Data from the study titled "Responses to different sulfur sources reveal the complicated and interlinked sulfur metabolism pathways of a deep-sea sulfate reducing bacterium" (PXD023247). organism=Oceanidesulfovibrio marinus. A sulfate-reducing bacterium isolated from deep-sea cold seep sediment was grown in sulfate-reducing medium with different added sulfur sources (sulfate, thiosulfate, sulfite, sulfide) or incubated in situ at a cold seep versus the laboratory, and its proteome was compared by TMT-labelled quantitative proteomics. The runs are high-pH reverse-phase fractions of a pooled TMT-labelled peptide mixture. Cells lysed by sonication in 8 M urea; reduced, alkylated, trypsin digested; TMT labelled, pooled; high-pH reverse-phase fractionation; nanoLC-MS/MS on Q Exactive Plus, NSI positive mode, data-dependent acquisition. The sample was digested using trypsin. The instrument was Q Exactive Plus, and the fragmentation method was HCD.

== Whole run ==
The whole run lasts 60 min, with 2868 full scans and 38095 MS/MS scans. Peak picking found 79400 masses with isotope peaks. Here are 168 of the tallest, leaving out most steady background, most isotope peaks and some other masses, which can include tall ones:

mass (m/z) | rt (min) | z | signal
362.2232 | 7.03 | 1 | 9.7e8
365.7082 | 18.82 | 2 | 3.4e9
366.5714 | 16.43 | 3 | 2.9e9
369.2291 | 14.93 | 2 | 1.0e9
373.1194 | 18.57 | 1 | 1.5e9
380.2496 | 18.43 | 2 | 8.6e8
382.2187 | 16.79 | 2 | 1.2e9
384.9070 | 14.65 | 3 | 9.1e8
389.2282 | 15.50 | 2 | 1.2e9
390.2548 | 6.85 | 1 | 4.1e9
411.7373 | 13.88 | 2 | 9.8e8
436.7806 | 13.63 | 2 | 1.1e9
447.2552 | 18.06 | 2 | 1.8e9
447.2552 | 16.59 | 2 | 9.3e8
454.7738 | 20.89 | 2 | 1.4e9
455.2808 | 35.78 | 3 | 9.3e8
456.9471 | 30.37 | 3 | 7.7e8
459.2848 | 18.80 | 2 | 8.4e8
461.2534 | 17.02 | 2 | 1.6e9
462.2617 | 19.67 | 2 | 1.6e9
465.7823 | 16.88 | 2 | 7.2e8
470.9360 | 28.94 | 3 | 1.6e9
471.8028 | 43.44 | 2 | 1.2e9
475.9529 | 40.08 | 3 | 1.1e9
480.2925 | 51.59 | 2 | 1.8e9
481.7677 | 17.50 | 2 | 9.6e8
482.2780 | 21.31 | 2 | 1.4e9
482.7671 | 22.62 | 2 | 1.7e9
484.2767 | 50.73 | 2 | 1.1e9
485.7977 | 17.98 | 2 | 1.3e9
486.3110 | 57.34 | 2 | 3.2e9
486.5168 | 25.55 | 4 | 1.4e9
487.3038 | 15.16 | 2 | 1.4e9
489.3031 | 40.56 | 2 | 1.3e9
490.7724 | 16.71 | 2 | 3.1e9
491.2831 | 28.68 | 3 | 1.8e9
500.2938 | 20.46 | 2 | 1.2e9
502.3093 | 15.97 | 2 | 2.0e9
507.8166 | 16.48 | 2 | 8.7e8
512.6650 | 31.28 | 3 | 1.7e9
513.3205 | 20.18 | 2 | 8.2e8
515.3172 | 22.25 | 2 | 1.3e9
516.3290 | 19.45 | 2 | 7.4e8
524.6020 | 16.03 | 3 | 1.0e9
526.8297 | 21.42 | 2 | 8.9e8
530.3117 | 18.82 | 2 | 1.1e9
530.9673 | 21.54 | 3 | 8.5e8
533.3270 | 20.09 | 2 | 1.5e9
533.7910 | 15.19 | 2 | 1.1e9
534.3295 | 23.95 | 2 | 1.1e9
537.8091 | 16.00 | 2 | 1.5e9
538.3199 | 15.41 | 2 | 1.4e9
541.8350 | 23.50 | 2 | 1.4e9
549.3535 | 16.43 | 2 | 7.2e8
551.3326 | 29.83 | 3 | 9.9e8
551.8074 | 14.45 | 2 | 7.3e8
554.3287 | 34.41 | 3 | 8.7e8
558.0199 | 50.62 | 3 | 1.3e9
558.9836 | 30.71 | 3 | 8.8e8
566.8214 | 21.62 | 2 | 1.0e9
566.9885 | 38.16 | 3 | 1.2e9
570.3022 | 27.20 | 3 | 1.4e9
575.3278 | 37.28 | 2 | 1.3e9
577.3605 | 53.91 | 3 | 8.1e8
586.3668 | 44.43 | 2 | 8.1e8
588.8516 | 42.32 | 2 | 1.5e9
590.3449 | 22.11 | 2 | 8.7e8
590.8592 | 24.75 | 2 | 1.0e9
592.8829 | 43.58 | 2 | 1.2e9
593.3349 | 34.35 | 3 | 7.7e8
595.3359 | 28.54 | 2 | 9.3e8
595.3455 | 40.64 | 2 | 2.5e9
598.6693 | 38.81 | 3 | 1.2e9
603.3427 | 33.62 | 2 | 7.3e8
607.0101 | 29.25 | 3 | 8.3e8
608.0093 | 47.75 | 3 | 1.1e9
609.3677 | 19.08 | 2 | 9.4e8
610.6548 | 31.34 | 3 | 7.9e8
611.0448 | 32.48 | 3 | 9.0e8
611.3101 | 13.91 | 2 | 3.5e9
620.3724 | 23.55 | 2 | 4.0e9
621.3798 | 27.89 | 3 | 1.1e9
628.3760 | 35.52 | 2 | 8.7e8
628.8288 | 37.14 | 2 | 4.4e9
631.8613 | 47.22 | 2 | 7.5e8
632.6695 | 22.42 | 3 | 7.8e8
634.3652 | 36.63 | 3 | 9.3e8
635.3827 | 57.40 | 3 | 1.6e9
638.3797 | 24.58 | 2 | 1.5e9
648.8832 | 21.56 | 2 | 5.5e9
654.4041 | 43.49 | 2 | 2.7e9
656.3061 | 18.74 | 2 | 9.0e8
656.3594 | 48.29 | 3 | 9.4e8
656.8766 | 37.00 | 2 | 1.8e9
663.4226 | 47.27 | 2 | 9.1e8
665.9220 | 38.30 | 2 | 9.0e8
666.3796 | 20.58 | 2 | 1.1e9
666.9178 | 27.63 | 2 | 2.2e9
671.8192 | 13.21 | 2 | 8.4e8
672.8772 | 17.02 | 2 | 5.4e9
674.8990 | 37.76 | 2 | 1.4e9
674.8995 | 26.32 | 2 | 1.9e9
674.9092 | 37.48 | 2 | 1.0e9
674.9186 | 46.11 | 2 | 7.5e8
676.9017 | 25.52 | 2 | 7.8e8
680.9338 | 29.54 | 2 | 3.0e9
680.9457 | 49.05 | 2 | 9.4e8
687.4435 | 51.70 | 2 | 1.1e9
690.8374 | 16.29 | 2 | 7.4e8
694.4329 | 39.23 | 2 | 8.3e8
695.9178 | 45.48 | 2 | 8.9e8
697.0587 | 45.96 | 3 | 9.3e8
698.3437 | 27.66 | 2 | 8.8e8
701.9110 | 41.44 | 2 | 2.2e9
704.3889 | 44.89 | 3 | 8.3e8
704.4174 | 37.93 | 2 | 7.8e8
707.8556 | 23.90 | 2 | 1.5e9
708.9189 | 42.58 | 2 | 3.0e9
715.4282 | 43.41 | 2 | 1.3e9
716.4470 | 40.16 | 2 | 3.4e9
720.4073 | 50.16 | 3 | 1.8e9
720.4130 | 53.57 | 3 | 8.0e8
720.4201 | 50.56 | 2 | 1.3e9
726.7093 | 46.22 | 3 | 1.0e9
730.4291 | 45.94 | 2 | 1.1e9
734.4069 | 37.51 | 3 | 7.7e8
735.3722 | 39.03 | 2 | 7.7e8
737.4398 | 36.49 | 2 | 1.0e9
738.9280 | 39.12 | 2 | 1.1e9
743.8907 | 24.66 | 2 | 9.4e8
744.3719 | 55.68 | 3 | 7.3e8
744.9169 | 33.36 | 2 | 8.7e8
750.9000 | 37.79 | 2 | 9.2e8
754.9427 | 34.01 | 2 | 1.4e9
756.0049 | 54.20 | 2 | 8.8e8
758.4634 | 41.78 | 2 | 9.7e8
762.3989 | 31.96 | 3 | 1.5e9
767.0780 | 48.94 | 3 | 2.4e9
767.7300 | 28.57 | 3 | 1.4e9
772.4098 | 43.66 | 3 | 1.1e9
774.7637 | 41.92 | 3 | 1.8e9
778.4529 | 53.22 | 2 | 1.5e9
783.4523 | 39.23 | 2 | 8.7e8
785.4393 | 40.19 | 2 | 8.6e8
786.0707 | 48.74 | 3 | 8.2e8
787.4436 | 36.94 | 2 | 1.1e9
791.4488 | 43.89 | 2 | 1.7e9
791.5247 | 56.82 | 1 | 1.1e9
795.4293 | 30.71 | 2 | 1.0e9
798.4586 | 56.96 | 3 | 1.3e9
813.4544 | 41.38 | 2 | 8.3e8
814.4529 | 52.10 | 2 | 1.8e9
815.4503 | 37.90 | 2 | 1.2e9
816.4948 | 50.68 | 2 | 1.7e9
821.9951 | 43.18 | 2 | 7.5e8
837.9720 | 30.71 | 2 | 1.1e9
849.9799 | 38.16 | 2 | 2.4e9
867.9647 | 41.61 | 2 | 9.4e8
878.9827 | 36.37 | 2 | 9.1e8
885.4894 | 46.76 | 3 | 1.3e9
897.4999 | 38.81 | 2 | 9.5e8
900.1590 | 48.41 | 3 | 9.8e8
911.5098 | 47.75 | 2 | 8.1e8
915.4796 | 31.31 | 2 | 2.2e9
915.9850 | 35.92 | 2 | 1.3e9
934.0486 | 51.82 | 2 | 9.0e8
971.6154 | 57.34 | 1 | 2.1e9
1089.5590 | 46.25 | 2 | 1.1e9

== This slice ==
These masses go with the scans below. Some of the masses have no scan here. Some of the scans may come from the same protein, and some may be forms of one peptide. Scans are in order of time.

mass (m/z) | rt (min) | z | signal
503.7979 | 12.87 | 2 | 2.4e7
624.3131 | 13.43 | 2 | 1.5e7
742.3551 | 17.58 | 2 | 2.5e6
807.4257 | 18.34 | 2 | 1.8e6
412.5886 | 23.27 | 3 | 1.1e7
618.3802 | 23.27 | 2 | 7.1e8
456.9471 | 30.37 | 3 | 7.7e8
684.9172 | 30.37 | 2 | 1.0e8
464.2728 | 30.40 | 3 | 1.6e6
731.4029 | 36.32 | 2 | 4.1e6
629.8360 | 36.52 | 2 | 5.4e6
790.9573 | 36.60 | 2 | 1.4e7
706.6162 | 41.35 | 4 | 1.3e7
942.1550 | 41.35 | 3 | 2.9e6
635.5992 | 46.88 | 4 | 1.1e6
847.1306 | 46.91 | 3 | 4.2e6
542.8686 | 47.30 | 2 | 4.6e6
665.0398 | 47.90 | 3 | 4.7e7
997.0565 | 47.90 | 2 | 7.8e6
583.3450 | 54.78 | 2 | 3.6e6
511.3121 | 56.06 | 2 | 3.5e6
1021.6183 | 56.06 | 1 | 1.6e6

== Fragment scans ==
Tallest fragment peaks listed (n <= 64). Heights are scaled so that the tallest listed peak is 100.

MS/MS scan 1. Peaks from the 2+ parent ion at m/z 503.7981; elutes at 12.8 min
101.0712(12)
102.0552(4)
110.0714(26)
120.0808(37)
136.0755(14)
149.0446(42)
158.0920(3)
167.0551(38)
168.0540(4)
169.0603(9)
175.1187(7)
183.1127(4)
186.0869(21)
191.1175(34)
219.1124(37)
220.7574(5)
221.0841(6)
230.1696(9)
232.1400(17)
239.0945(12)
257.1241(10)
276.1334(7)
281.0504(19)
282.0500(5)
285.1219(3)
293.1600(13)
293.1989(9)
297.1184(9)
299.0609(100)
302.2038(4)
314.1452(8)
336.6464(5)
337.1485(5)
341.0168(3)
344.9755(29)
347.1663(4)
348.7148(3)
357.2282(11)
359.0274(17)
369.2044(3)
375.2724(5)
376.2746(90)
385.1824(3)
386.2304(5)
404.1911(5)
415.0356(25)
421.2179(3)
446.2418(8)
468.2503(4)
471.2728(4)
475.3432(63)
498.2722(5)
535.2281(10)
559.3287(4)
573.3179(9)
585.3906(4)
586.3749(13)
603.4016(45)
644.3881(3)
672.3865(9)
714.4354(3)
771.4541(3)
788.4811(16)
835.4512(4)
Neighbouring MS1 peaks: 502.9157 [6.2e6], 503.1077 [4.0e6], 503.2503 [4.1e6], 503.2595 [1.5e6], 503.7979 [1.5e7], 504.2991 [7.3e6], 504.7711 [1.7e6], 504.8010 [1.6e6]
Peak identities:
- y1, 376.2746
- y2, 475.3432
- y3, 603.4016
- imm. F, 120.0808
- b2, 219.1124
- a2, 191.1175
- y5, 788.4811
- y3-NH3, 586.3749
- imm. Q, 101.0712
- int AGQ, 257.1241
- whole tag, 230.1696
- int GQQ, 314.1452
- b3, 276.1334
- y5-NH3++, 386.2304
- b4, 404.1911
- y3-H2O, 585.3906
- y5-NH3, 771.4541
- int AGQQ, 385.1824
- y4-NH3, 714.4354
Candidate: FAGQQVK(tmt) [98%]
Protein: Large ribosomal subunit protein bL27 (rpmA, A0A6P1ZJZ6)

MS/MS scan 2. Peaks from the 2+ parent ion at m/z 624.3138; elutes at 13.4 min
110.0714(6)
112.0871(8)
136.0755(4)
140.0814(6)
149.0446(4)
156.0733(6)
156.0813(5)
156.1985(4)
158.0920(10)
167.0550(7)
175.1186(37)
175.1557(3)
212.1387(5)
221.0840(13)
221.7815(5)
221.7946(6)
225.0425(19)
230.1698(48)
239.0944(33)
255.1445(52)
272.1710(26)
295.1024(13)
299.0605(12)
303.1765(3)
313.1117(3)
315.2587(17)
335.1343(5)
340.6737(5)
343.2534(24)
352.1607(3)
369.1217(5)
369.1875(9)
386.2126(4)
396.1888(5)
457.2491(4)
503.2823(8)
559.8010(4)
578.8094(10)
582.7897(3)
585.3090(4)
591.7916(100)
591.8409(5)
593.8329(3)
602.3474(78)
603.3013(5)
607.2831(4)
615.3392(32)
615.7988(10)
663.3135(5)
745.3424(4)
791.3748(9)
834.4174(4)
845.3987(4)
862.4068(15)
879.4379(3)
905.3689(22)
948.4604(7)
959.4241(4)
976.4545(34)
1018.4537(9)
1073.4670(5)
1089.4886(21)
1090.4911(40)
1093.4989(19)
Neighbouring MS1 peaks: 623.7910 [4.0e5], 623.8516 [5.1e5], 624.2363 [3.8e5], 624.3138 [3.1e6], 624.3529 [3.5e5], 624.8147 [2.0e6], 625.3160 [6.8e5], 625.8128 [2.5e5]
Peak identities:
- y2-NH3, 255.1445
- whole tag, 230.1698
- y1, 175.1186
- b6, 976.4545
- y2, 272.1710
- b1, 343.2534
- y7, 905.3689
- a1, 315.2587
- b5, 862.4068
- prec-NH3++, 615.7988
- y1-NH3, 158.0920
- b4, 791.3748
- y3-NH3, 369.1875
- imm. R-NH3, 112.0871
- b2, 503.2823
- a6, 948.4604
- b3, 663.3135
- y3, 386.2126
- y6, 745.3424
- y4, 457.2491
- y5, 585.3090
- b6-NH3, 959.4241
- a5, 834.4174
Candidate: (tmt)-LC(cam)C(cam)QANPR [99%]
Protein: ABC transporter ATP-binding protein (DQK91_11760, A0A6P1ZJG6)

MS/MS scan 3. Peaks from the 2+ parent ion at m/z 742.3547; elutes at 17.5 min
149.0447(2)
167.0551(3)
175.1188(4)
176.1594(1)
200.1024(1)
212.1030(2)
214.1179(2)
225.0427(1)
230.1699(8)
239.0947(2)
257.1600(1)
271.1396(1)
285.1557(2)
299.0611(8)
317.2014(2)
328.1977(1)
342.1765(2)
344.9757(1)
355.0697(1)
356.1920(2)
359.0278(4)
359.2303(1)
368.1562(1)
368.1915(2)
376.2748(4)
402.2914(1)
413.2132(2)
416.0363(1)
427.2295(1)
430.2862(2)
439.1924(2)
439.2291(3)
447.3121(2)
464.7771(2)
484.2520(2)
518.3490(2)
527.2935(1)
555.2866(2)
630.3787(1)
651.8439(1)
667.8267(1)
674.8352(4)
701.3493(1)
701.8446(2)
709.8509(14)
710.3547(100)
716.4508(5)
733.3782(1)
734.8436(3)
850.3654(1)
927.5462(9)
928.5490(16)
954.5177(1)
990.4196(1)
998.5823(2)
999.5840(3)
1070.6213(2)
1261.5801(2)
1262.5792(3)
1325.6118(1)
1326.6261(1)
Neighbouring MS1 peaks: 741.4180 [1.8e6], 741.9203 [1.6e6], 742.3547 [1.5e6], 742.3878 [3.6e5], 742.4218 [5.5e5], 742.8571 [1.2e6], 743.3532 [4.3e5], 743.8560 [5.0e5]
Peak identities:
- prec-CH4SO++, 710.3547
- whole tag, 230.1699
- y1, 175.1188
- b1, 317.2014
- b2, 430.2862
- y9-CH4SO, 990.4196
- y7, 850.3654
- b8-CH4SO, 954.5177
- a2, 402.2914
Candidate: (tmt)-SLGM(ox)NAAQC(cam)MR [85%]; or something unlisted [15%]
Protein: Putative glutamine transport system permease protein GlnP (DQK91_19225, A0A6P1ZBD2)

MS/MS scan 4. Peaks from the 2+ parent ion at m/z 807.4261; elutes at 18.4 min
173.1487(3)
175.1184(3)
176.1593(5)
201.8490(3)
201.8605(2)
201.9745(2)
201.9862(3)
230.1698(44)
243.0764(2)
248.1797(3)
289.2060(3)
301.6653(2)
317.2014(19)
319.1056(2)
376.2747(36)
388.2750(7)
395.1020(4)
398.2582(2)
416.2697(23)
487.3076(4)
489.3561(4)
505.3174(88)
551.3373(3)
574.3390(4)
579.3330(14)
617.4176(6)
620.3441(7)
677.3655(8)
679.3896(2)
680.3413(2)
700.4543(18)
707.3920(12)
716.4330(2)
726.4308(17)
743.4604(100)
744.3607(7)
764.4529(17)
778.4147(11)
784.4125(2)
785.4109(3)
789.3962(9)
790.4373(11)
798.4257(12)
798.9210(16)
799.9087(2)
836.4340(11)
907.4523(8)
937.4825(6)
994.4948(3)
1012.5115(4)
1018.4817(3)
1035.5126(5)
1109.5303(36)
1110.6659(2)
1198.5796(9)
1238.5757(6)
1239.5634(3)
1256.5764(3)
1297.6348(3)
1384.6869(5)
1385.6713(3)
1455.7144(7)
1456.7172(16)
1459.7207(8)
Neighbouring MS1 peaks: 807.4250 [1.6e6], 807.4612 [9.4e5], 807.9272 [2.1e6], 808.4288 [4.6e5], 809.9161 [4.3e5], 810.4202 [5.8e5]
Peak identities: none
Candidate: no peptide assigned

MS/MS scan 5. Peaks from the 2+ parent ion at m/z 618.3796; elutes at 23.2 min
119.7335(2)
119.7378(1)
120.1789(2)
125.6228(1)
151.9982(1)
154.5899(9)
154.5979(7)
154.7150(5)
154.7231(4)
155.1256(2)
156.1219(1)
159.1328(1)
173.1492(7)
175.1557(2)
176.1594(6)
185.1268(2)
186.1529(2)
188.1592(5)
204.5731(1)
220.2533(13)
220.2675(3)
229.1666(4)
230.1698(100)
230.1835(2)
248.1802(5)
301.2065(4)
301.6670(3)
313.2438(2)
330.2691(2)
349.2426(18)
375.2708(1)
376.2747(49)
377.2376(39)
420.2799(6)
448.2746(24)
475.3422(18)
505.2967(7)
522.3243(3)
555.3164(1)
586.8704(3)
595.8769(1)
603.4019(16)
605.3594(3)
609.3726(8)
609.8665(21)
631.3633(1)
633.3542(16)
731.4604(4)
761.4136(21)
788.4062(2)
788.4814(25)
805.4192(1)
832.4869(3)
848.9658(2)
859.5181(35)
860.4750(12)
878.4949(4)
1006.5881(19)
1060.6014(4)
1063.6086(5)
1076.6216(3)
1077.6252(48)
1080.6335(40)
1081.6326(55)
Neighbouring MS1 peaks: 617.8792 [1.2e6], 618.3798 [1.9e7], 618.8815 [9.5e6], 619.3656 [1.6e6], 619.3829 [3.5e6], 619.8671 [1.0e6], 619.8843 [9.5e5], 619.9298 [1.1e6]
Compared with scan 1, the neutral mass is about 229.16 Da heavier. Recurring here: scan 1's y1, y2, y3 and y5. Moved by the same mass: that scan's b2 to 448.2746, b3 to 505.2967, b4 to 633.3542.
Peak identities:
- whole tag, 230.1698
- y1, 376.2747
- b1, 377.2376
- y6, 859.5181
- y5, 788.4814
- b2, 448.2746
- b5, 761.4136
- prec-NH3++, 609.8665
- y2, 475.3422
- a1, 349.2426
- y3, 603.4019
- b4, 633.3542
- b6, 860.4750
- prec-H2O++, 609.3726
- b3, 505.2967
- a2, 420.2799
- y4, 731.4604
- a6, 832.4869
- a4, 605.3594
Candidate: (tmt)-FAGQQVK(tmt) [99%]
Protein: Large ribosomal subunit protein bL27 (rpmA, A0A6P1ZJZ6)

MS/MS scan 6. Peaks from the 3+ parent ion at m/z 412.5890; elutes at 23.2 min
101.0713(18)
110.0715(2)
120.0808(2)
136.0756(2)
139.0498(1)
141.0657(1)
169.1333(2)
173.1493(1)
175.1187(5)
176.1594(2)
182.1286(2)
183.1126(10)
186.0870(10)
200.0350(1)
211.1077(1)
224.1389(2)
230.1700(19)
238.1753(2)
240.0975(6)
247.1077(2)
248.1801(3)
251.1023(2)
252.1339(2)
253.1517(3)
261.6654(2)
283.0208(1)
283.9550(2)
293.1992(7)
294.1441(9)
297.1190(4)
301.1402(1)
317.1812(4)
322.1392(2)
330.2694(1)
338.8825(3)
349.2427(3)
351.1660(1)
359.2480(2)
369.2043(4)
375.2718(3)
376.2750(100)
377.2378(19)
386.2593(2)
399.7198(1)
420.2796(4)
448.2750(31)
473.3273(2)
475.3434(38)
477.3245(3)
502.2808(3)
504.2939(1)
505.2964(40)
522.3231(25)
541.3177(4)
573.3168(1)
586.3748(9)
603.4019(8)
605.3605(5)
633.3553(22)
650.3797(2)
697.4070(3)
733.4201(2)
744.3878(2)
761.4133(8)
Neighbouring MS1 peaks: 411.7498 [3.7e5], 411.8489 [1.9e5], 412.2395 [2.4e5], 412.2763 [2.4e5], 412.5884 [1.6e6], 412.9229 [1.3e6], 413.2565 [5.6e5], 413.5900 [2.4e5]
Same neutral mass as scan 5, at another charge and at about the same time. Recurring here: scan 5's b1, b2, b3, b4, b5, y1, y2 and y3.
Peak identities:
- y1, 376.2750
- b3, 505.2964
- y2, 475.3434
- b2, 448.2750
- b4, 633.3553
- whole tag, 230.1700
- b1, 377.2378
- imm. Q, 101.0713
- int GQ, 186.0870
- y3-NH3, 586.3748
- b5, 761.4133
- y3, 603.4019
- a4, 605.3605
- a2, 420.2796
- a1, 349.2427
- imm. F, 120.0808
- b5-NH3, 744.3878
- a5, 733.4201
- y1-NH3, 359.2480
- y2++, 238.1753
Candidate: (tmt)-FAGQQVK(tmt) [99%]
Protein: Large ribosomal subunit protein bL27 (rpmA, A0A6P1ZJZ6)

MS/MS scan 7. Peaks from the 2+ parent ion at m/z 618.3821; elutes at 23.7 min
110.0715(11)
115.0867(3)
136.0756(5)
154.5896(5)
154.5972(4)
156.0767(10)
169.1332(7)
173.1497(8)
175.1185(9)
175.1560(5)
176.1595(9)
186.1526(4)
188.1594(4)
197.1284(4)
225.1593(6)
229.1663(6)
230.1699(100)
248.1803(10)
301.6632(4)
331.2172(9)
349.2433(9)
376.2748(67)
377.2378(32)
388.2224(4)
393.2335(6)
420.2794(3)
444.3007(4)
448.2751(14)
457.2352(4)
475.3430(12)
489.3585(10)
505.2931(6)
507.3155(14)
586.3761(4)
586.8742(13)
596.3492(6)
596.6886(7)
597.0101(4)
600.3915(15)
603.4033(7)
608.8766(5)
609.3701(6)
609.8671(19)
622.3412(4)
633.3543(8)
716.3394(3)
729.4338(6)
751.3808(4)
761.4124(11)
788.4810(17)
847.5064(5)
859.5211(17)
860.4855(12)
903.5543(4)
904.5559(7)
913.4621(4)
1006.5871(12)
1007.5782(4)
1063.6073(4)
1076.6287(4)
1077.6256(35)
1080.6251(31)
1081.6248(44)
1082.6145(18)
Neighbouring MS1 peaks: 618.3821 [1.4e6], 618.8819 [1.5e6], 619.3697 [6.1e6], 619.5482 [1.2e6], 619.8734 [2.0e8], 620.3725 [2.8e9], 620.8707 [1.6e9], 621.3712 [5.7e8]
Same neutral mass as scan 6, in a different charge state and at about the same time. Shared peaks include that scan's b1, b2, b3, b4, b5, y1, y2 and y3.
Peak identities:
- whole tag, 230.1699
- y1, 376.2748
- b1, 377.2378
- prec-NH3++, 609.8671
- y6, 859.5211
- y5, 788.4810
- b2, 448.2751
- y2, 475.3430
- b6, 860.4855
- b5, 761.4124
- a1, 349.2433
- b4, 633.3543
- y3, 603.4033
- prec-H2O++, 609.3701
- b3, 505.2931
- y3-NH3, 586.3761
- a2, 420.2794
Candidate: (tmt)-FAGQQVK(tmt) [99%]
Protein: Large ribosomal subunit protein bL27 (rpmA, A0A6P1ZJZ6)

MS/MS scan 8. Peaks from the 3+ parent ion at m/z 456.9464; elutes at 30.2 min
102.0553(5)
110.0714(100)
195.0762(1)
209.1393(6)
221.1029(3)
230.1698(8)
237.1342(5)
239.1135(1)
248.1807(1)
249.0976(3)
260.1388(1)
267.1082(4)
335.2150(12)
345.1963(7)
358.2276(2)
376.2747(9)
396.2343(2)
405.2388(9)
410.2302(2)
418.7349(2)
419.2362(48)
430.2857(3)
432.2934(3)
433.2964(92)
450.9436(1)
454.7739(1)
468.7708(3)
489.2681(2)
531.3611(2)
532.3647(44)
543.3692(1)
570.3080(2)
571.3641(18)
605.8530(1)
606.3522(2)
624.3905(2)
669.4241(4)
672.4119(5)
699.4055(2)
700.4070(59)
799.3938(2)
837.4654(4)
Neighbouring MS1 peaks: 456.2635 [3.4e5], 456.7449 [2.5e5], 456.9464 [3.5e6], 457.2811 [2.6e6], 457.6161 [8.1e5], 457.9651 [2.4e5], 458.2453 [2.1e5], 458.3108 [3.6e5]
Peak identities:
- imm. H, 110.0714
- y2, 433.2964
- b4, 700.4070
- b5++, 419.2362
- y3, 532.3647
- b3, 571.3641
- y4++, 335.2150
- y1, 376.2747
- whole tag, 230.1698
- b1, 345.1963
- int HV-CO, 209.1393
- imm. E, 102.0553
- int HV, 237.1342
- a4, 672.4119
- b5, 837.4654
- y4, 669.4241
- int EH, 267.1082
- b6++, 468.7708
- a2, 430.2857
- int EH-H2O, 249.0976
- b5-H2O++, 410.2302
- a3, 543.3692
- prec-H2O+++, 450.9436
- int EH-CO, 239.1135
Candidate: (tmt)-DILEHVGK(tmt) [99%]
Protein: ABC transporter ATP-binding protein (DQK91_11760, A0A6P1ZJG6)

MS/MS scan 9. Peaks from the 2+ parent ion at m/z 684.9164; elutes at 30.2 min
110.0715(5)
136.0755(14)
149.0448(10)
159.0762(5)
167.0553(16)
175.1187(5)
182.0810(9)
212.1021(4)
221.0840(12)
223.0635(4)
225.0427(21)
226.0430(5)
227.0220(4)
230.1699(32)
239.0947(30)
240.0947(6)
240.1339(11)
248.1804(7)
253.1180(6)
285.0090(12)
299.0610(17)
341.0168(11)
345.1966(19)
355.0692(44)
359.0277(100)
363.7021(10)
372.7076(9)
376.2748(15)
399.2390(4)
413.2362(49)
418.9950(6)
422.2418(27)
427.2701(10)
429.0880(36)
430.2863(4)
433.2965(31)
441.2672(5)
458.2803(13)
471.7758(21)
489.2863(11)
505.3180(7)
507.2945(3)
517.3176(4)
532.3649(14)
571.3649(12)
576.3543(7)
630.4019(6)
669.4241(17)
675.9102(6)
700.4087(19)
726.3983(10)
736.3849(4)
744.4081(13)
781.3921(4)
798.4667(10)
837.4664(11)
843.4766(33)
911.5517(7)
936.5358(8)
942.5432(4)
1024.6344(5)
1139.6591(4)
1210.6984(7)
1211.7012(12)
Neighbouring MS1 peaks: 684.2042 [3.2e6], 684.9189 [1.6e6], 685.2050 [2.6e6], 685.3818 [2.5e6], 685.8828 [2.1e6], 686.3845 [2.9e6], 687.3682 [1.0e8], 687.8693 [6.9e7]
The same neutral mass as scan 8, in a different charge state and at about the same time. Shared peaks include that scan's b1, b3, b4, b5, y1, y2, y3 and y4.
Peak identities:
- whole tag, 230.1699
- y2, 433.2965
- b4, 700.4087
- b1, 345.1966
- y4, 669.4241
- y1, 376.2748
- y3, 532.3649
- b2, 458.2803
- b3, 571.3649
- b5, 837.4664
- y5, 798.4667
- b6, 936.5358
- y6, 911.5517
- prec-H2O++, 675.9102
- y7, 1024.6344
- imm. H, 110.0715
- a2, 430.2863
Candidate: (tmt)-DILEHVGK(tmt) [99%]
Protein: ABC transporter ATP-binding protein (DQK91_11760, A0A6P1ZJG6)

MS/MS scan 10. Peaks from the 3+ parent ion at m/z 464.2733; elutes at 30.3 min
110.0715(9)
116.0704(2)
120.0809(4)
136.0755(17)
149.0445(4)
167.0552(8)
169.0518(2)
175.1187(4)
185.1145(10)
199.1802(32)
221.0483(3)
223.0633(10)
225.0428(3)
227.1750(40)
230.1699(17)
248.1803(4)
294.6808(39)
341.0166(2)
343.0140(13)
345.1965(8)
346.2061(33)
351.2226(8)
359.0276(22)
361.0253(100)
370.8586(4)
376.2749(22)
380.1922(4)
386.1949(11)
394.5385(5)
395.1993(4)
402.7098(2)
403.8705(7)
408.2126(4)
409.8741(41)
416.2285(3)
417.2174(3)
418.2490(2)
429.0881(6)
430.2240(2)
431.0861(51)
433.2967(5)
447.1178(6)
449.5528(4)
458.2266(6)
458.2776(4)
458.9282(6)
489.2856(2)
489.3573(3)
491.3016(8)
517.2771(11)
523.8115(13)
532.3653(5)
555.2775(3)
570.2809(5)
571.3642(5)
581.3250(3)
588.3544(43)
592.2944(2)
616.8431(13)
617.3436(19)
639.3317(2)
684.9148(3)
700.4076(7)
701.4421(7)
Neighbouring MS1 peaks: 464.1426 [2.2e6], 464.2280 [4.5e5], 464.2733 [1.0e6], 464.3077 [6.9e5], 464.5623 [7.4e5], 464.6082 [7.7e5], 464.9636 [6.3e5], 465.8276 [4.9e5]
Peak identities: none
Candidate: no reliable match

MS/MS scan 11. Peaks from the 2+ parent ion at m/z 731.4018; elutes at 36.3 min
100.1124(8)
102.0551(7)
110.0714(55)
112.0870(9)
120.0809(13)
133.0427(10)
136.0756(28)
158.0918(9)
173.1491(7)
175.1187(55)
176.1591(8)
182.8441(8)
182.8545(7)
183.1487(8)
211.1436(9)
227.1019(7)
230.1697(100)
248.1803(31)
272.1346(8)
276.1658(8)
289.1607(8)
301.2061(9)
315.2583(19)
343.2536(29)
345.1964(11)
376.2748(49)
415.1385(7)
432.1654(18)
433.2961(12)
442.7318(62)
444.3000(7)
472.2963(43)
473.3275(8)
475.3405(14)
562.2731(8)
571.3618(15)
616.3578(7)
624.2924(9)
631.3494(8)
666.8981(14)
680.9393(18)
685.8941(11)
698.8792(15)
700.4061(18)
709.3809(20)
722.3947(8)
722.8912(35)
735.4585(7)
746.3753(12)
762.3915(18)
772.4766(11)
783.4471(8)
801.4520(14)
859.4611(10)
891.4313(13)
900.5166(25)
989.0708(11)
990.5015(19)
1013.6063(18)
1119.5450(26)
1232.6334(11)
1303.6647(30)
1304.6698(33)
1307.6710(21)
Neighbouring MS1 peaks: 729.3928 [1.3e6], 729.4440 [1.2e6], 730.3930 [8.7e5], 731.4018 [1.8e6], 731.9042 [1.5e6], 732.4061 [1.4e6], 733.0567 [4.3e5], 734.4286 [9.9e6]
Peak identities:
- whole tag, 230.1697
- y1, 175.1187
- b2, 472.2963
- prec-NH3++, 722.8912
- b1, 343.2536
- y9, 1119.5450
- b6, 900.5166
- a1, 315.2583
- y8, 990.5015
- y6, 762.3915
- y3-NH3, 432.1654
- b4, 700.4061
- b7, 1013.6063
- b3, 571.3618
- b5, 801.4520
- y7, 891.4313
- imm. C(cam), 133.0427
- imm. R-NH3, 112.0870
- y1-NH3, 158.0918
- y4, 562.2731
- prec-H2O++, 722.3947
- y2, 289.1607
- y2-NH3, 272.1346
- b5-H2O, 783.4471
- imm. E, 102.0551
- a2, 444.3000
Candidate: (tmt)-LEVETVIC(cam)NR [99%]
Protein: General secretion pathway protein GspE (E8L03_18290, A0ABX6NL46)

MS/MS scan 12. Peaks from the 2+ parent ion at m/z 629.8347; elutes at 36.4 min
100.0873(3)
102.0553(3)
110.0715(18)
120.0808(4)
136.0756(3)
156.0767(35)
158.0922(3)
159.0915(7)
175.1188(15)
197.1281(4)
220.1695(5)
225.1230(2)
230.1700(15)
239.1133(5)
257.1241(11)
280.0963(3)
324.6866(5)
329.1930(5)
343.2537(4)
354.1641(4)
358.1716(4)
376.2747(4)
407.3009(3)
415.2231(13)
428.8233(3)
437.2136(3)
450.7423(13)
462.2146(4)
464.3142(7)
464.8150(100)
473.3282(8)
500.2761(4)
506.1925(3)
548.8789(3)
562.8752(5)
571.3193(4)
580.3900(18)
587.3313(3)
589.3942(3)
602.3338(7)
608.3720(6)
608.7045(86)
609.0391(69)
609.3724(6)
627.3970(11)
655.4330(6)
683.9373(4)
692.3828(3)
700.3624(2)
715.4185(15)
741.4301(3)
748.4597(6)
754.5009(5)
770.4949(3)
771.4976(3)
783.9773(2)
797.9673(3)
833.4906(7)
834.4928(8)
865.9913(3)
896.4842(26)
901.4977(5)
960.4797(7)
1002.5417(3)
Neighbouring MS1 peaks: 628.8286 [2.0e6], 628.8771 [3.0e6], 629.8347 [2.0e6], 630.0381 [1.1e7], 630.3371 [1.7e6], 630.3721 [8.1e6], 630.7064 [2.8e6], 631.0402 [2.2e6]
Peak identities:
- y1, 156.0767
- imm. H, 110.0715
- whole tag, 230.1700
- b5, 715.4185
- y2, 257.1241
- b4, 602.3338
- imm. W, 159.0915
- y2-H2O, 239.1133
- b6, 901.4977
- y3, 358.1716
- b7, 1002.5417
Candidate: (tmt)-DGSLLWTTH [98%]
Protein: histidine kinase (E8L03_02250, A0ABX6NDI8)

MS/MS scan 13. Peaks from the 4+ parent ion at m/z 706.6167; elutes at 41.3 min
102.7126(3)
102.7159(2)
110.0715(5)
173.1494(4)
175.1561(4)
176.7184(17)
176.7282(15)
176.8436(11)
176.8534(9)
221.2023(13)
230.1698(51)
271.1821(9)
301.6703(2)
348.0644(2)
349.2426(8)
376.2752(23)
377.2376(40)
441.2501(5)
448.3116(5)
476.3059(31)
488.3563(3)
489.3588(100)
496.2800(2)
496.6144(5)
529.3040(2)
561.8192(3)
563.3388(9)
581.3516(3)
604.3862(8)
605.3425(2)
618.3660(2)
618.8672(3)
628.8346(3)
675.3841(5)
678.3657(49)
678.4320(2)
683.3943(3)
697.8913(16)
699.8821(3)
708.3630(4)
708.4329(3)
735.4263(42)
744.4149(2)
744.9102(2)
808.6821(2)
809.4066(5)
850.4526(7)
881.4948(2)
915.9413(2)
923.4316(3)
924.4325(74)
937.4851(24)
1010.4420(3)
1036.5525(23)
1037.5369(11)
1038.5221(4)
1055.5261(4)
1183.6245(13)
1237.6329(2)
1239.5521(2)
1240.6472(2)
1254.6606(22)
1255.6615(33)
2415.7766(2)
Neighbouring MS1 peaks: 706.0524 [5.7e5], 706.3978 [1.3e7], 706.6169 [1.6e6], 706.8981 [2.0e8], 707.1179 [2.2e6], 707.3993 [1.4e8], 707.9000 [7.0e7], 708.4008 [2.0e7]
Peak identities:
- whole tag, 230.1698
- y4++, 271.1821
- y12++, 675.3841
- imm. H, 110.0715
- y7++, 441.2501
- y11++ iso1, 618.8672
- y10++, 561.8192
- b6, 1010.4420
- y14+++, 529.3040
- y11++, 618.3660
- y7, 881.4948
- y13+++, 496.2800
- y16+++, 605.3425
Candidate: (tmt)-NETFC(cam)ELDVHNLGAIPQDIRPR [85%]; or something unlisted [15%]
Protein: histidine kinase (E8L03_02250, A0ABX6NDI8)
Another precursor seems to contribute: (tmt)-FVSDMDLK(tmt)/2 at m/z 706.90, with y1 376.2752, b2 476.3059, y2 489.3588, b3 563.3388, y3 604.3862, b4 678.3657, y4 735.4263, b5 809.4066, y5 850.4526, b6 924.4325, y6 937.4851, y7 1036.5525

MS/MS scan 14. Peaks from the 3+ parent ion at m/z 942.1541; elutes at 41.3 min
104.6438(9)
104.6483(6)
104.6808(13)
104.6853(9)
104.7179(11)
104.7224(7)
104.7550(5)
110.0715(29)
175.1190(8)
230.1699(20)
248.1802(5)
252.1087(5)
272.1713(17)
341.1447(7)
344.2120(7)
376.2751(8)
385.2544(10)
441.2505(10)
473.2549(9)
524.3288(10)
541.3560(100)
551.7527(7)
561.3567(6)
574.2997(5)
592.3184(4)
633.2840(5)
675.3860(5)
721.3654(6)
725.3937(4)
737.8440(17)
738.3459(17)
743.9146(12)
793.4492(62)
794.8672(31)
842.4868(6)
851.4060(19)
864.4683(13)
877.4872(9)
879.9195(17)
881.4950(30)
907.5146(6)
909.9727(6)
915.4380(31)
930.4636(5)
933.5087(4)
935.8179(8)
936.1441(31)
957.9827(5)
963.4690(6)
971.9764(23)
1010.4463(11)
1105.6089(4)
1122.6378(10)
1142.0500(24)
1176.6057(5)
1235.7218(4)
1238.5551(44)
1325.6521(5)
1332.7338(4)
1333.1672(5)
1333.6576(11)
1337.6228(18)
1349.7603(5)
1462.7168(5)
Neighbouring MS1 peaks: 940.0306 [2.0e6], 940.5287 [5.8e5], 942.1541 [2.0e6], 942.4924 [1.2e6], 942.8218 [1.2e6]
Peak identities:
- y4, 541.3560
- y14++, 793.4492
- b8, 1238.5551
- b14++, 915.4380
- b11++, 794.8672
- prec-NH3+++, 936.1441
- y7, 881.4950
- imm. H, 110.0715
- b18++, 1142.0500
- b15++, 971.9764
- whole tag, 230.1699
- b12++, 851.4060
- b9, 1337.6228
- y2, 272.1713
- b10++ iso1, 738.3459
- b10++, 737.8440
- b13++, 879.9195
- y7-NH3, 864.4683
- y13++, 743.9146
- b6, 1010.4463
- y7++, 441.2505
- y10, 1122.6378
- y4-NH3, 524.3288
- b2, 473.2549
- prec-H2O+++, 935.8179
- y1, 175.1190
- int PQD, 341.1447
- b1, 344.2120
- b4, 721.3654
- b15-NH3++, 963.4690
- y12, 1349.7603
- b3, 574.2997
- int HN, 252.1087
- y12++, 675.3860
- y11, 1235.7218
- y10-NH3, 1105.6089
- y12-NH3, 1332.7338
Candidate: (tmt)-NETFC(cam)ELDVHNLGAIPQDIRPR via the M+1 peak [99%]
Protein: histidine kinase (E8L03_02250, A0ABX6NDI8)

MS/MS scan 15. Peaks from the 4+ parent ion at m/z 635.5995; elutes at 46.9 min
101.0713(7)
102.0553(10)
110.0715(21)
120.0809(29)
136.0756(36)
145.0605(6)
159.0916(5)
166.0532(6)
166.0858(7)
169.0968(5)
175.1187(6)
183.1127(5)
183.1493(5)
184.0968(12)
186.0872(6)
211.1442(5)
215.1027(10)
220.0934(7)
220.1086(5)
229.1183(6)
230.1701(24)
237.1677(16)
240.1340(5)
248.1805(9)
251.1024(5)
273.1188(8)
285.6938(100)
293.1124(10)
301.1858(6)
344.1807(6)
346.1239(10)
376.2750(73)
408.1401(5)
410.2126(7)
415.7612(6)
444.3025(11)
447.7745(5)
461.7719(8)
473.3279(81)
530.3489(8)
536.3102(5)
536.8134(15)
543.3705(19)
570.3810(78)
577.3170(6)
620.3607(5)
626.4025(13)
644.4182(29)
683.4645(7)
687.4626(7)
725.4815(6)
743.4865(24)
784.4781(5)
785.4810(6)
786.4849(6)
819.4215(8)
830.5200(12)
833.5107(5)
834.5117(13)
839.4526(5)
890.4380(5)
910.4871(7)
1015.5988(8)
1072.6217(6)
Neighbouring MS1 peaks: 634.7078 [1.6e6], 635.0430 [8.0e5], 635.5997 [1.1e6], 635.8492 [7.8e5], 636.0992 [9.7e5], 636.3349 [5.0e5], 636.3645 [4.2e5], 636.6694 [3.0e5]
Peak identities:
- y3++, 285.6938
- y2, 473.3279
- y3, 570.3810
- y1, 376.2750
- imm. Y, 136.0756
- b4, 644.4182
- imm. F, 120.0809
- whole tag, 230.1701
- b5, 743.4865
- b3, 543.3705
- y2++, 237.1677
- b4-H2O, 626.4025
- b6, 830.5200
- b2, 444.3025
- int TED, 346.1239
- imm. E, 102.0553
- int YE, 293.1124
- int SGQ, 273.1188
- b8, 1015.5988
- y4, 683.4645
- imm. Q, 101.0713
- b5-H2O, 725.4815
- int SG, 145.0605
- b9, 1072.6217
- int GQ, 186.0872
- int EDY, 408.1401
- int LP-CO, 183.1493
- y14-NH3++, 890.4380
- int LP, 211.1442
Candidate: (tmt)-TIVTVSGQGFTEDYELPPK(tmt) [99%]
Protein: Putative glutamine transport system permease protein GlnP (DQK91_19225, A0A6P1ZBD2)

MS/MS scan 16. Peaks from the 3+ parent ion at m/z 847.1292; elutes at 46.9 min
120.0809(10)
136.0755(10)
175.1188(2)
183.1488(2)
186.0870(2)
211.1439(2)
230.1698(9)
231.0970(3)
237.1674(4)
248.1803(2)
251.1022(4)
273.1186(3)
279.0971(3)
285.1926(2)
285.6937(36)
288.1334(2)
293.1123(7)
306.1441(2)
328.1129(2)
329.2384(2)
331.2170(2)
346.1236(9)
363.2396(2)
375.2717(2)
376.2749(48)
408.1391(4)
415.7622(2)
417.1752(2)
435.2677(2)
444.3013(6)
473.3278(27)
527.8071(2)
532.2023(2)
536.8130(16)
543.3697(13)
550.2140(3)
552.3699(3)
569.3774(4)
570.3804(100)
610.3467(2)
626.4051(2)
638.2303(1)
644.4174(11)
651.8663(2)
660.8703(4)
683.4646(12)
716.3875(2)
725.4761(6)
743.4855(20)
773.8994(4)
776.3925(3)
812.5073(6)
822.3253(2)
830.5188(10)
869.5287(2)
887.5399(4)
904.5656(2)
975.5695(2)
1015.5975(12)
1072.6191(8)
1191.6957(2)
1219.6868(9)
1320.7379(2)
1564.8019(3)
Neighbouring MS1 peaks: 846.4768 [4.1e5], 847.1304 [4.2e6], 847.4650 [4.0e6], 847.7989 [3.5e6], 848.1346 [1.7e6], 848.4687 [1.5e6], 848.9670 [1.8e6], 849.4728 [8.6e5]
Same neutral mass as scan 15, at another charge and at about the same time. The peaks in common include that scan's b8, b9, y1, y2, y2++, y3, y3++ and y4.
Peak identities:
- y3, 570.3804
- y1, 376.2749
- y3++, 285.6937
- y2, 473.3278
- b5, 743.4855
- b3, 543.3697
- y4, 683.4646
- b8, 1015.5975
- b4, 644.4174
- imm. Y, 136.0755
- b6, 830.5188
- imm. F, 120.0809
- int TED, 346.1236
- whole tag, 230.1698
- b10, 1219.6868
- b9, 1072.6191
- int YE, 293.1123
- b2, 444.3013
- b5-H2O, 725.4761
- y5, 812.5073
- int DY-CO, 251.1022
- b7, 887.5399
- y2++, 237.1674
- int EDY, 408.1391
- y3-H2O, 552.3699
- int SGQ, 273.1186
- int TE, 231.0970
- int DY, 279.0971
- b13, 1564.8019
- b11, 1320.7379
- int GFT, 306.1441
- int GFT-H2O, 288.1334
- b1, 331.2170
- b4-H2O, 626.4051
- a10, 1191.6957
- int GQ, 186.0870
- int LP-CO, 183.1488
- int LP, 211.1439
- int TED-H2O, 328.1129
- y6, 975.5695
- b7-H2O, 869.5287
Candidate: (tmt)-TIVTVSGQGFTEDYELPPK(tmt) [99%]
Protein: Putative glutamine transport system permease protein GlnP (DQK91_19225, A0A6P1ZBD2)

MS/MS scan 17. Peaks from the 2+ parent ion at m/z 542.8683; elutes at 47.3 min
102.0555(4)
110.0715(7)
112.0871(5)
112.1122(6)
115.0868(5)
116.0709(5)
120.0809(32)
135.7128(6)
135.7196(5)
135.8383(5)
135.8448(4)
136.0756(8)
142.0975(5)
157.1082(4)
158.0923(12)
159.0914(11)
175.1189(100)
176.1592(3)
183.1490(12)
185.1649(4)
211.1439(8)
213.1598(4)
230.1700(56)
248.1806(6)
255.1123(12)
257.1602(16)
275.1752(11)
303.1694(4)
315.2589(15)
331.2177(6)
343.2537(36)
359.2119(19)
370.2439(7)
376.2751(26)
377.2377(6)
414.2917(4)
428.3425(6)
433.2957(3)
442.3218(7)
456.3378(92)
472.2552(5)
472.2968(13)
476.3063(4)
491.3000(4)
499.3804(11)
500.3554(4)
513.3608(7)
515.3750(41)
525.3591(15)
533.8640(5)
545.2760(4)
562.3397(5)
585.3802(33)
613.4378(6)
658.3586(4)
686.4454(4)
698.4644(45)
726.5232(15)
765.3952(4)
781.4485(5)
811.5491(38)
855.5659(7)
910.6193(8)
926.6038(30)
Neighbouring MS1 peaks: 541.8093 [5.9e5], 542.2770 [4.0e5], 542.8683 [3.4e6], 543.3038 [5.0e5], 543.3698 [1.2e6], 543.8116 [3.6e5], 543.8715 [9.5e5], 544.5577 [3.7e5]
Peak identities:
- y1, 175.1189
- whole tag, 230.1700
- b4, 698.4644
- b5, 811.5491
- b3, 585.3802
- b1, 359.2119
- y2-NH3, 257.1602
- y6, 726.5232
- b2, 472.2968
- y1-NH3, 158.0923
- b6, 910.6193
- y3-NH3, 370.2439
- y5, 613.4378
- a1, 331.2177
- imm. R-NH3, 112.0871
- prec-H2O++, 533.8640
- imm. E, 102.0555
- y4, 500.3554
- y1-H2O, 157.1082
Candidate: (tmt)-EILILVR [99%]
Protein: Dihydrodipicolinate synthase family protein (E8L03_00905, A0ABX6NAF6)

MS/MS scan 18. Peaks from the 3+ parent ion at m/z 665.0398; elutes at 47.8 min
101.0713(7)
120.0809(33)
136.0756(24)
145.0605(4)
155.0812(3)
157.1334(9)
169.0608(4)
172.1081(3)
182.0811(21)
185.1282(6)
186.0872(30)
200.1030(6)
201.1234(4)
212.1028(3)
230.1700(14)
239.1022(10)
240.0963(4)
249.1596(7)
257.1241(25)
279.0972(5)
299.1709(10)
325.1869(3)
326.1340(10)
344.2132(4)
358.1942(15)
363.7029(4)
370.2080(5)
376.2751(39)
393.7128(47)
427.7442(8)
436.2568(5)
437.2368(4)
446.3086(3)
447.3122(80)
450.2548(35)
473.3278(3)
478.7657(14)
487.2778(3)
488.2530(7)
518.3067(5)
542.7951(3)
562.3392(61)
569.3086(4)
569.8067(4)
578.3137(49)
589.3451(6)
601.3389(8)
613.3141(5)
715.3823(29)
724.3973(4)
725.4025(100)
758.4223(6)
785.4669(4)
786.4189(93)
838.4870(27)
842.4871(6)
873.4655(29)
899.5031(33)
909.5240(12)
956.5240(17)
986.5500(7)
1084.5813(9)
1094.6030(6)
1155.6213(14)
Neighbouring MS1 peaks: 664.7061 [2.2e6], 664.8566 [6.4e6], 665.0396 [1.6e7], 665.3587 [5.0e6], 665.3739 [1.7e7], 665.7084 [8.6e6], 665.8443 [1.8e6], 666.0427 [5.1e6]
Peak identities:
- y4, 725.4025
- b5, 786.4189
- y2, 447.3122
- y3, 562.3392
- y1, 376.2751
- b6, 899.5031
- int NA, 186.0872
- b4, 715.3823
- y5, 838.4870
- int GQA, 257.1241
- imm. Y, 136.0756
- b7, 956.5240
- whole tag, 230.1700
- b9, 1155.6213
- y6, 909.5240
- int LNA, 299.1709
- b8, 1084.5813
- int AI-CO, 157.1334
- b3, 601.3389
- imm. Q, 101.0713
- b2, 488.2530
- int AI, 185.1282
- a5, 758.4223
- y8, 1094.6030
- int QA, 200.1030
- int YD, 279.0972
- int AIGQ, 370.2080
- int QA-CO, 172.1081
Candidate: (tmt)-EELNAIGQAIYDAK(tmt) [99%]
Protein: General secretion pathway protein GspE (E8L03_18290, A0ABX6NL46)

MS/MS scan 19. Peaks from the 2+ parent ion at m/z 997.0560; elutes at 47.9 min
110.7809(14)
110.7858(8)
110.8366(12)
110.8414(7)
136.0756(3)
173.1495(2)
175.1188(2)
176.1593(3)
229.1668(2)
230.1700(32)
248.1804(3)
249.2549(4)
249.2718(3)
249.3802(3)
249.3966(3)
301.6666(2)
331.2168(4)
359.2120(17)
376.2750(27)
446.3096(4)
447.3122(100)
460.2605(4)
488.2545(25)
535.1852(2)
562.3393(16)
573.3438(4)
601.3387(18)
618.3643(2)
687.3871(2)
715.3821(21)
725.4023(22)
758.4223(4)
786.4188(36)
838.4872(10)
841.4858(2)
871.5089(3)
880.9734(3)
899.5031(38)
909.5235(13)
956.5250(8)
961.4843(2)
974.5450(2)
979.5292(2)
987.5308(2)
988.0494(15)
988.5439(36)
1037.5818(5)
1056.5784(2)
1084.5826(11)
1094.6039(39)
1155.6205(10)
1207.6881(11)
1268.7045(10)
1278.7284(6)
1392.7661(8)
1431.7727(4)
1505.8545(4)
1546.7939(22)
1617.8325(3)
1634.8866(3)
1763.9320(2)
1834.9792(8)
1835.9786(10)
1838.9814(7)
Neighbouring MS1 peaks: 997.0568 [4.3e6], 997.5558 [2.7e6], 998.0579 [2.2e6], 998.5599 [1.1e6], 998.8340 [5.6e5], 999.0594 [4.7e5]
Same neutral mass as scan 18, at another charge and at about the same time. Shared peaks include scan 18's b9, y1, y2, y3, y4, y5, y6 and y8.
Peak identities:
- y2, 447.3122
- y8, 1094.6039
- b6, 899.5031
- prec-NH3++, 988.5439
- b5, 786.4188
- whole tag, 230.1700
- y1, 376.2750
- b2, 488.2545
- y4, 725.4023
- b12, 1546.7939
- b4, 715.3821
- b3, 601.3387
- b1, 359.2120
- y3, 562.3393
- prec-H2O++, 988.0494
- y6, 909.5235
- y9, 1207.6881
- b8, 1084.5826
- y5, 838.4872
- b9, 1155.6205
- b10, 1268.7045
- y11, 1392.7661
- b7, 956.5250
- y10, 1278.7284
- y7, 1037.5818
- a1, 331.2168
- y12, 1505.8545
- a5, 758.4223
- b11, 1431.7727
- a2, 460.2605
- a3, 573.3438
- a6, 871.5089
- y13, 1634.8866
- imm. Y, 136.0756
- b13, 1617.8325
- a4, 687.3871
Candidate: (tmt)-EELNAIGQAIYDAK(tmt) [99%]
Protein: General secretion pathway protein GspE (E8L03_18290, A0ABX6NL46)

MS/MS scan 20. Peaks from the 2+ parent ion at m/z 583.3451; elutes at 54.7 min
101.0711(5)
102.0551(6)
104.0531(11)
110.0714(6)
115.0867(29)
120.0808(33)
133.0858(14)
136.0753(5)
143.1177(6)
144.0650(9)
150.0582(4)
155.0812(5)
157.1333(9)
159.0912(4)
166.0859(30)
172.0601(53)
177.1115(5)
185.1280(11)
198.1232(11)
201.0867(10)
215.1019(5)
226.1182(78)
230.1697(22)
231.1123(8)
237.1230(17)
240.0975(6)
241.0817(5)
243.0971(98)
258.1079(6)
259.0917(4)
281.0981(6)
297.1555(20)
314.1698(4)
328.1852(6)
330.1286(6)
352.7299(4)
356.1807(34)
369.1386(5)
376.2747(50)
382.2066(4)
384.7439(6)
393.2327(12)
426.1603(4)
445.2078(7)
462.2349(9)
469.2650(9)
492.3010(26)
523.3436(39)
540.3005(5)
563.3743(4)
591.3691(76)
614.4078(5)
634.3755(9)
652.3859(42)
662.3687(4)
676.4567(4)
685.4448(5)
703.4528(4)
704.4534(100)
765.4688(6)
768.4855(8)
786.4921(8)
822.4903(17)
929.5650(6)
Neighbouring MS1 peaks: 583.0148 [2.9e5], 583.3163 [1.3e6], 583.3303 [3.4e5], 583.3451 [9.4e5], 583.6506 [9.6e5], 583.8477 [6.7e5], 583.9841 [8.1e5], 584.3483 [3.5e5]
Peak identities:
- b4, 704.4534
- b3, 591.3691
- imm. F, 120.0808
- y1, 166.0859
- b2, 492.3010
- whole tag, 230.1697
- int PQA, 297.1555
- y2, 237.1230
- b1, 393.2327
- y4, 462.2349
- y4-NH3, 445.2078
- b6, 929.5650
- imm. Q, 101.0711
- imm. Y, 136.0753
- a4, 676.4567
- a3, 563.3743
Candidate: (tmt)-YVVLPQAF [98%]
Protein: Putative glutamine transport system permease protein GlnP (DQK91_19225, A0A6P1ZBD2)

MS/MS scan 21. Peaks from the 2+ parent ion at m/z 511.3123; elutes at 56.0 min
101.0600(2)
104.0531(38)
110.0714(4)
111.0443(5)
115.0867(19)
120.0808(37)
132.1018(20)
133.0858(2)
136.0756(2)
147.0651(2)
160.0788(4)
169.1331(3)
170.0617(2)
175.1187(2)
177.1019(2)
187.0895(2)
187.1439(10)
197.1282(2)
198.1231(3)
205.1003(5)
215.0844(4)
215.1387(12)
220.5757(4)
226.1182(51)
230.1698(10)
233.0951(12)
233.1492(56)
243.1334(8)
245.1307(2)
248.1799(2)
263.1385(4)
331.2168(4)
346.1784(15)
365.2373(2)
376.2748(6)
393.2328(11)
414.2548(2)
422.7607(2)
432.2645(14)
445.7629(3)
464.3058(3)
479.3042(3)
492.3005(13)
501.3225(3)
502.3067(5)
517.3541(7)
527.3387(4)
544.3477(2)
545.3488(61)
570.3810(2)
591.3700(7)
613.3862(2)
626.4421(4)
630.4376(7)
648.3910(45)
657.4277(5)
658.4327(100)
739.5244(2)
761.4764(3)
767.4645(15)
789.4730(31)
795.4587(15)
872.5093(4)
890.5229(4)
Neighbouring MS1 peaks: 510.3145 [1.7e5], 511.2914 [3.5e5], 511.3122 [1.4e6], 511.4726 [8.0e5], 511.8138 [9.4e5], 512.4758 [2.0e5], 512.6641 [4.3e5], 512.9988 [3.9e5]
Peak identities:
- b4, 658.4327
- b3, 545.3488
- y2, 233.1492
- imm. M, 104.0531
- b5, 789.4730
- y1, 132.1018
- y3-H2O, 346.1784
- b2, 432.2645
- int MT, 233.0951
- y2-H2O, 215.1387
- whole tag, 230.1698
- a3, 517.3541
- a4, 630.4376
- int MT-CO, 205.1003
- prec-H2O++, 502.3067
- int MT-H2O, 215.0844
- b3-H2O, 527.3387
- b6-H2O, 872.5093
- b1, 331.2168
- b6, 890.5229
- a5, 761.4764
- int LM, 245.1307
- b2-H2O, 414.2548
Candidate: (tmt)-TTLLMTL [99%]
Protein: ABC transporter ATP-binding protein (DQK91_11760, A0A6P1ZJG6)

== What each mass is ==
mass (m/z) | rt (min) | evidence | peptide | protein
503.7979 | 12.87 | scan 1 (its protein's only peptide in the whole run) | FAGQQVK(tmt) | rpmA (rests on one peptide)
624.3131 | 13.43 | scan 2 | (tmt)-LC(cam)C(cam)QANPR | ABC transporter ATP-binding protein (A0A6P1ZJG6)
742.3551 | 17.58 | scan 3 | (tmt)-SLGM(ox)NAAQC(cam)MR | Putative glutamine transport system permease protein GlnP (A0A6P1ZBD2)
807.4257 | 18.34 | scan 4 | no label | -
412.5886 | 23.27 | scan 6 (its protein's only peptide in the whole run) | (tmt)-FAGQQVK(tmt) | rpmA (rests on one peptide)
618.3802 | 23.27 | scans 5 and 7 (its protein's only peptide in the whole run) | (tmt)-FAGQQVK(tmt) | rpmA (rests on one peptide)
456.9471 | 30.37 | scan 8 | (tmt)-DILEHVGK(tmt) | ABC transporter ATP-binding protein (A0A6P1ZJG6)
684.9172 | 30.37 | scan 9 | (tmt)-DILEHVGK(tmt) | ABC transporter ATP-binding protein (A0A6P1ZJG6)
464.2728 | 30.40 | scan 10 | no label | -
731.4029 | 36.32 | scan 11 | (tmt)-LEVETVIC(cam)NR | General secretion pathway protein GspE (A0ABX6NL46)
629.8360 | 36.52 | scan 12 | (tmt)-DGSLLWTTH | histidine kinase (A0ABX6NDI8)
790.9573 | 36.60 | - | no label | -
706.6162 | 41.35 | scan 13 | (tmt)-NETFC(cam)ELDVHNLGAIPQDIRPR | histidine kinase (A0ABX6NDI8)
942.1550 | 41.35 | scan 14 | (tmt)-NETFC(cam)ELDVHNLGAIPQDIRPR via the M+1 peak | histidine kinase (A0ABX6NDI8)
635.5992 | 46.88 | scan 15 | (tmt)-TIVTVSGQGFTEDYELPPK(tmt) | Putative glutamine transport system permease protein GlnP (A0A6P1ZBD2)
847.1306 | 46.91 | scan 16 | (tmt)-TIVTVSGQGFTEDYELPPK(tmt) | Putative glutamine transport system permease protein GlnP (A0A6P1ZBD2)
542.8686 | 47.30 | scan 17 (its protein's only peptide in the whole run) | (tmt)-EILILVR | Dihydrodipicolinate synthase family protein (A0ABX6NAF6) (rests on one peptide)
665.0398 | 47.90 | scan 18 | (tmt)-EELNAIGQAIYDAK(tmt) | General secretion pathway protein GspE (A0ABX6NL46)
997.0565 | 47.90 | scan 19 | (tmt)-EELNAIGQAIYDAK(tmt) | General secretion pathway protein GspE (A0ABX6NL46)
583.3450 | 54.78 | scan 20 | (tmt)-YVVLPQAF | Putative glutamine transport system permease protein GlnP (A0A6P1ZBD2)
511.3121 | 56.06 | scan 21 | (tmt)-TTLLMTL | ABC transporter ATP-binding protein (A0A6P1ZJG6)
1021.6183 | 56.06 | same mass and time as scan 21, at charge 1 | (tmt)-TTLLMTL | ABC transporter ATP-binding protein (A0A6P1ZJG6)

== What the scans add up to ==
- Scans 2, 8, 9 and 21: 3 peptides of ABC transporter ATP-binding protein (DQK91_11760, A0A6P1ZJG6). These scans cover residues 41-47 and 226-241 of its 252 residues.
- Scans 3, 15, 16 and 20: 3 peptides of Putative glutamine transport system permease protein GlnP (DQK91_19225, A0A6P1ZBD2). These scans cover residues 80-98 and 244-262 of its 336 residues.
- Scans 11, 18 and 19: 2 peptides of General secretion pathway protein GspE (E8L03_18290, A0ABX6NL46). These scans cover residues 124-147 of its 567 residues.
- Scans 12, 13 and 14: 2 peptides of histidine kinase (E8L03_02250, A0ABX6NDI8). These scans cover residues 118-126 and 307-328 of its 383 residues.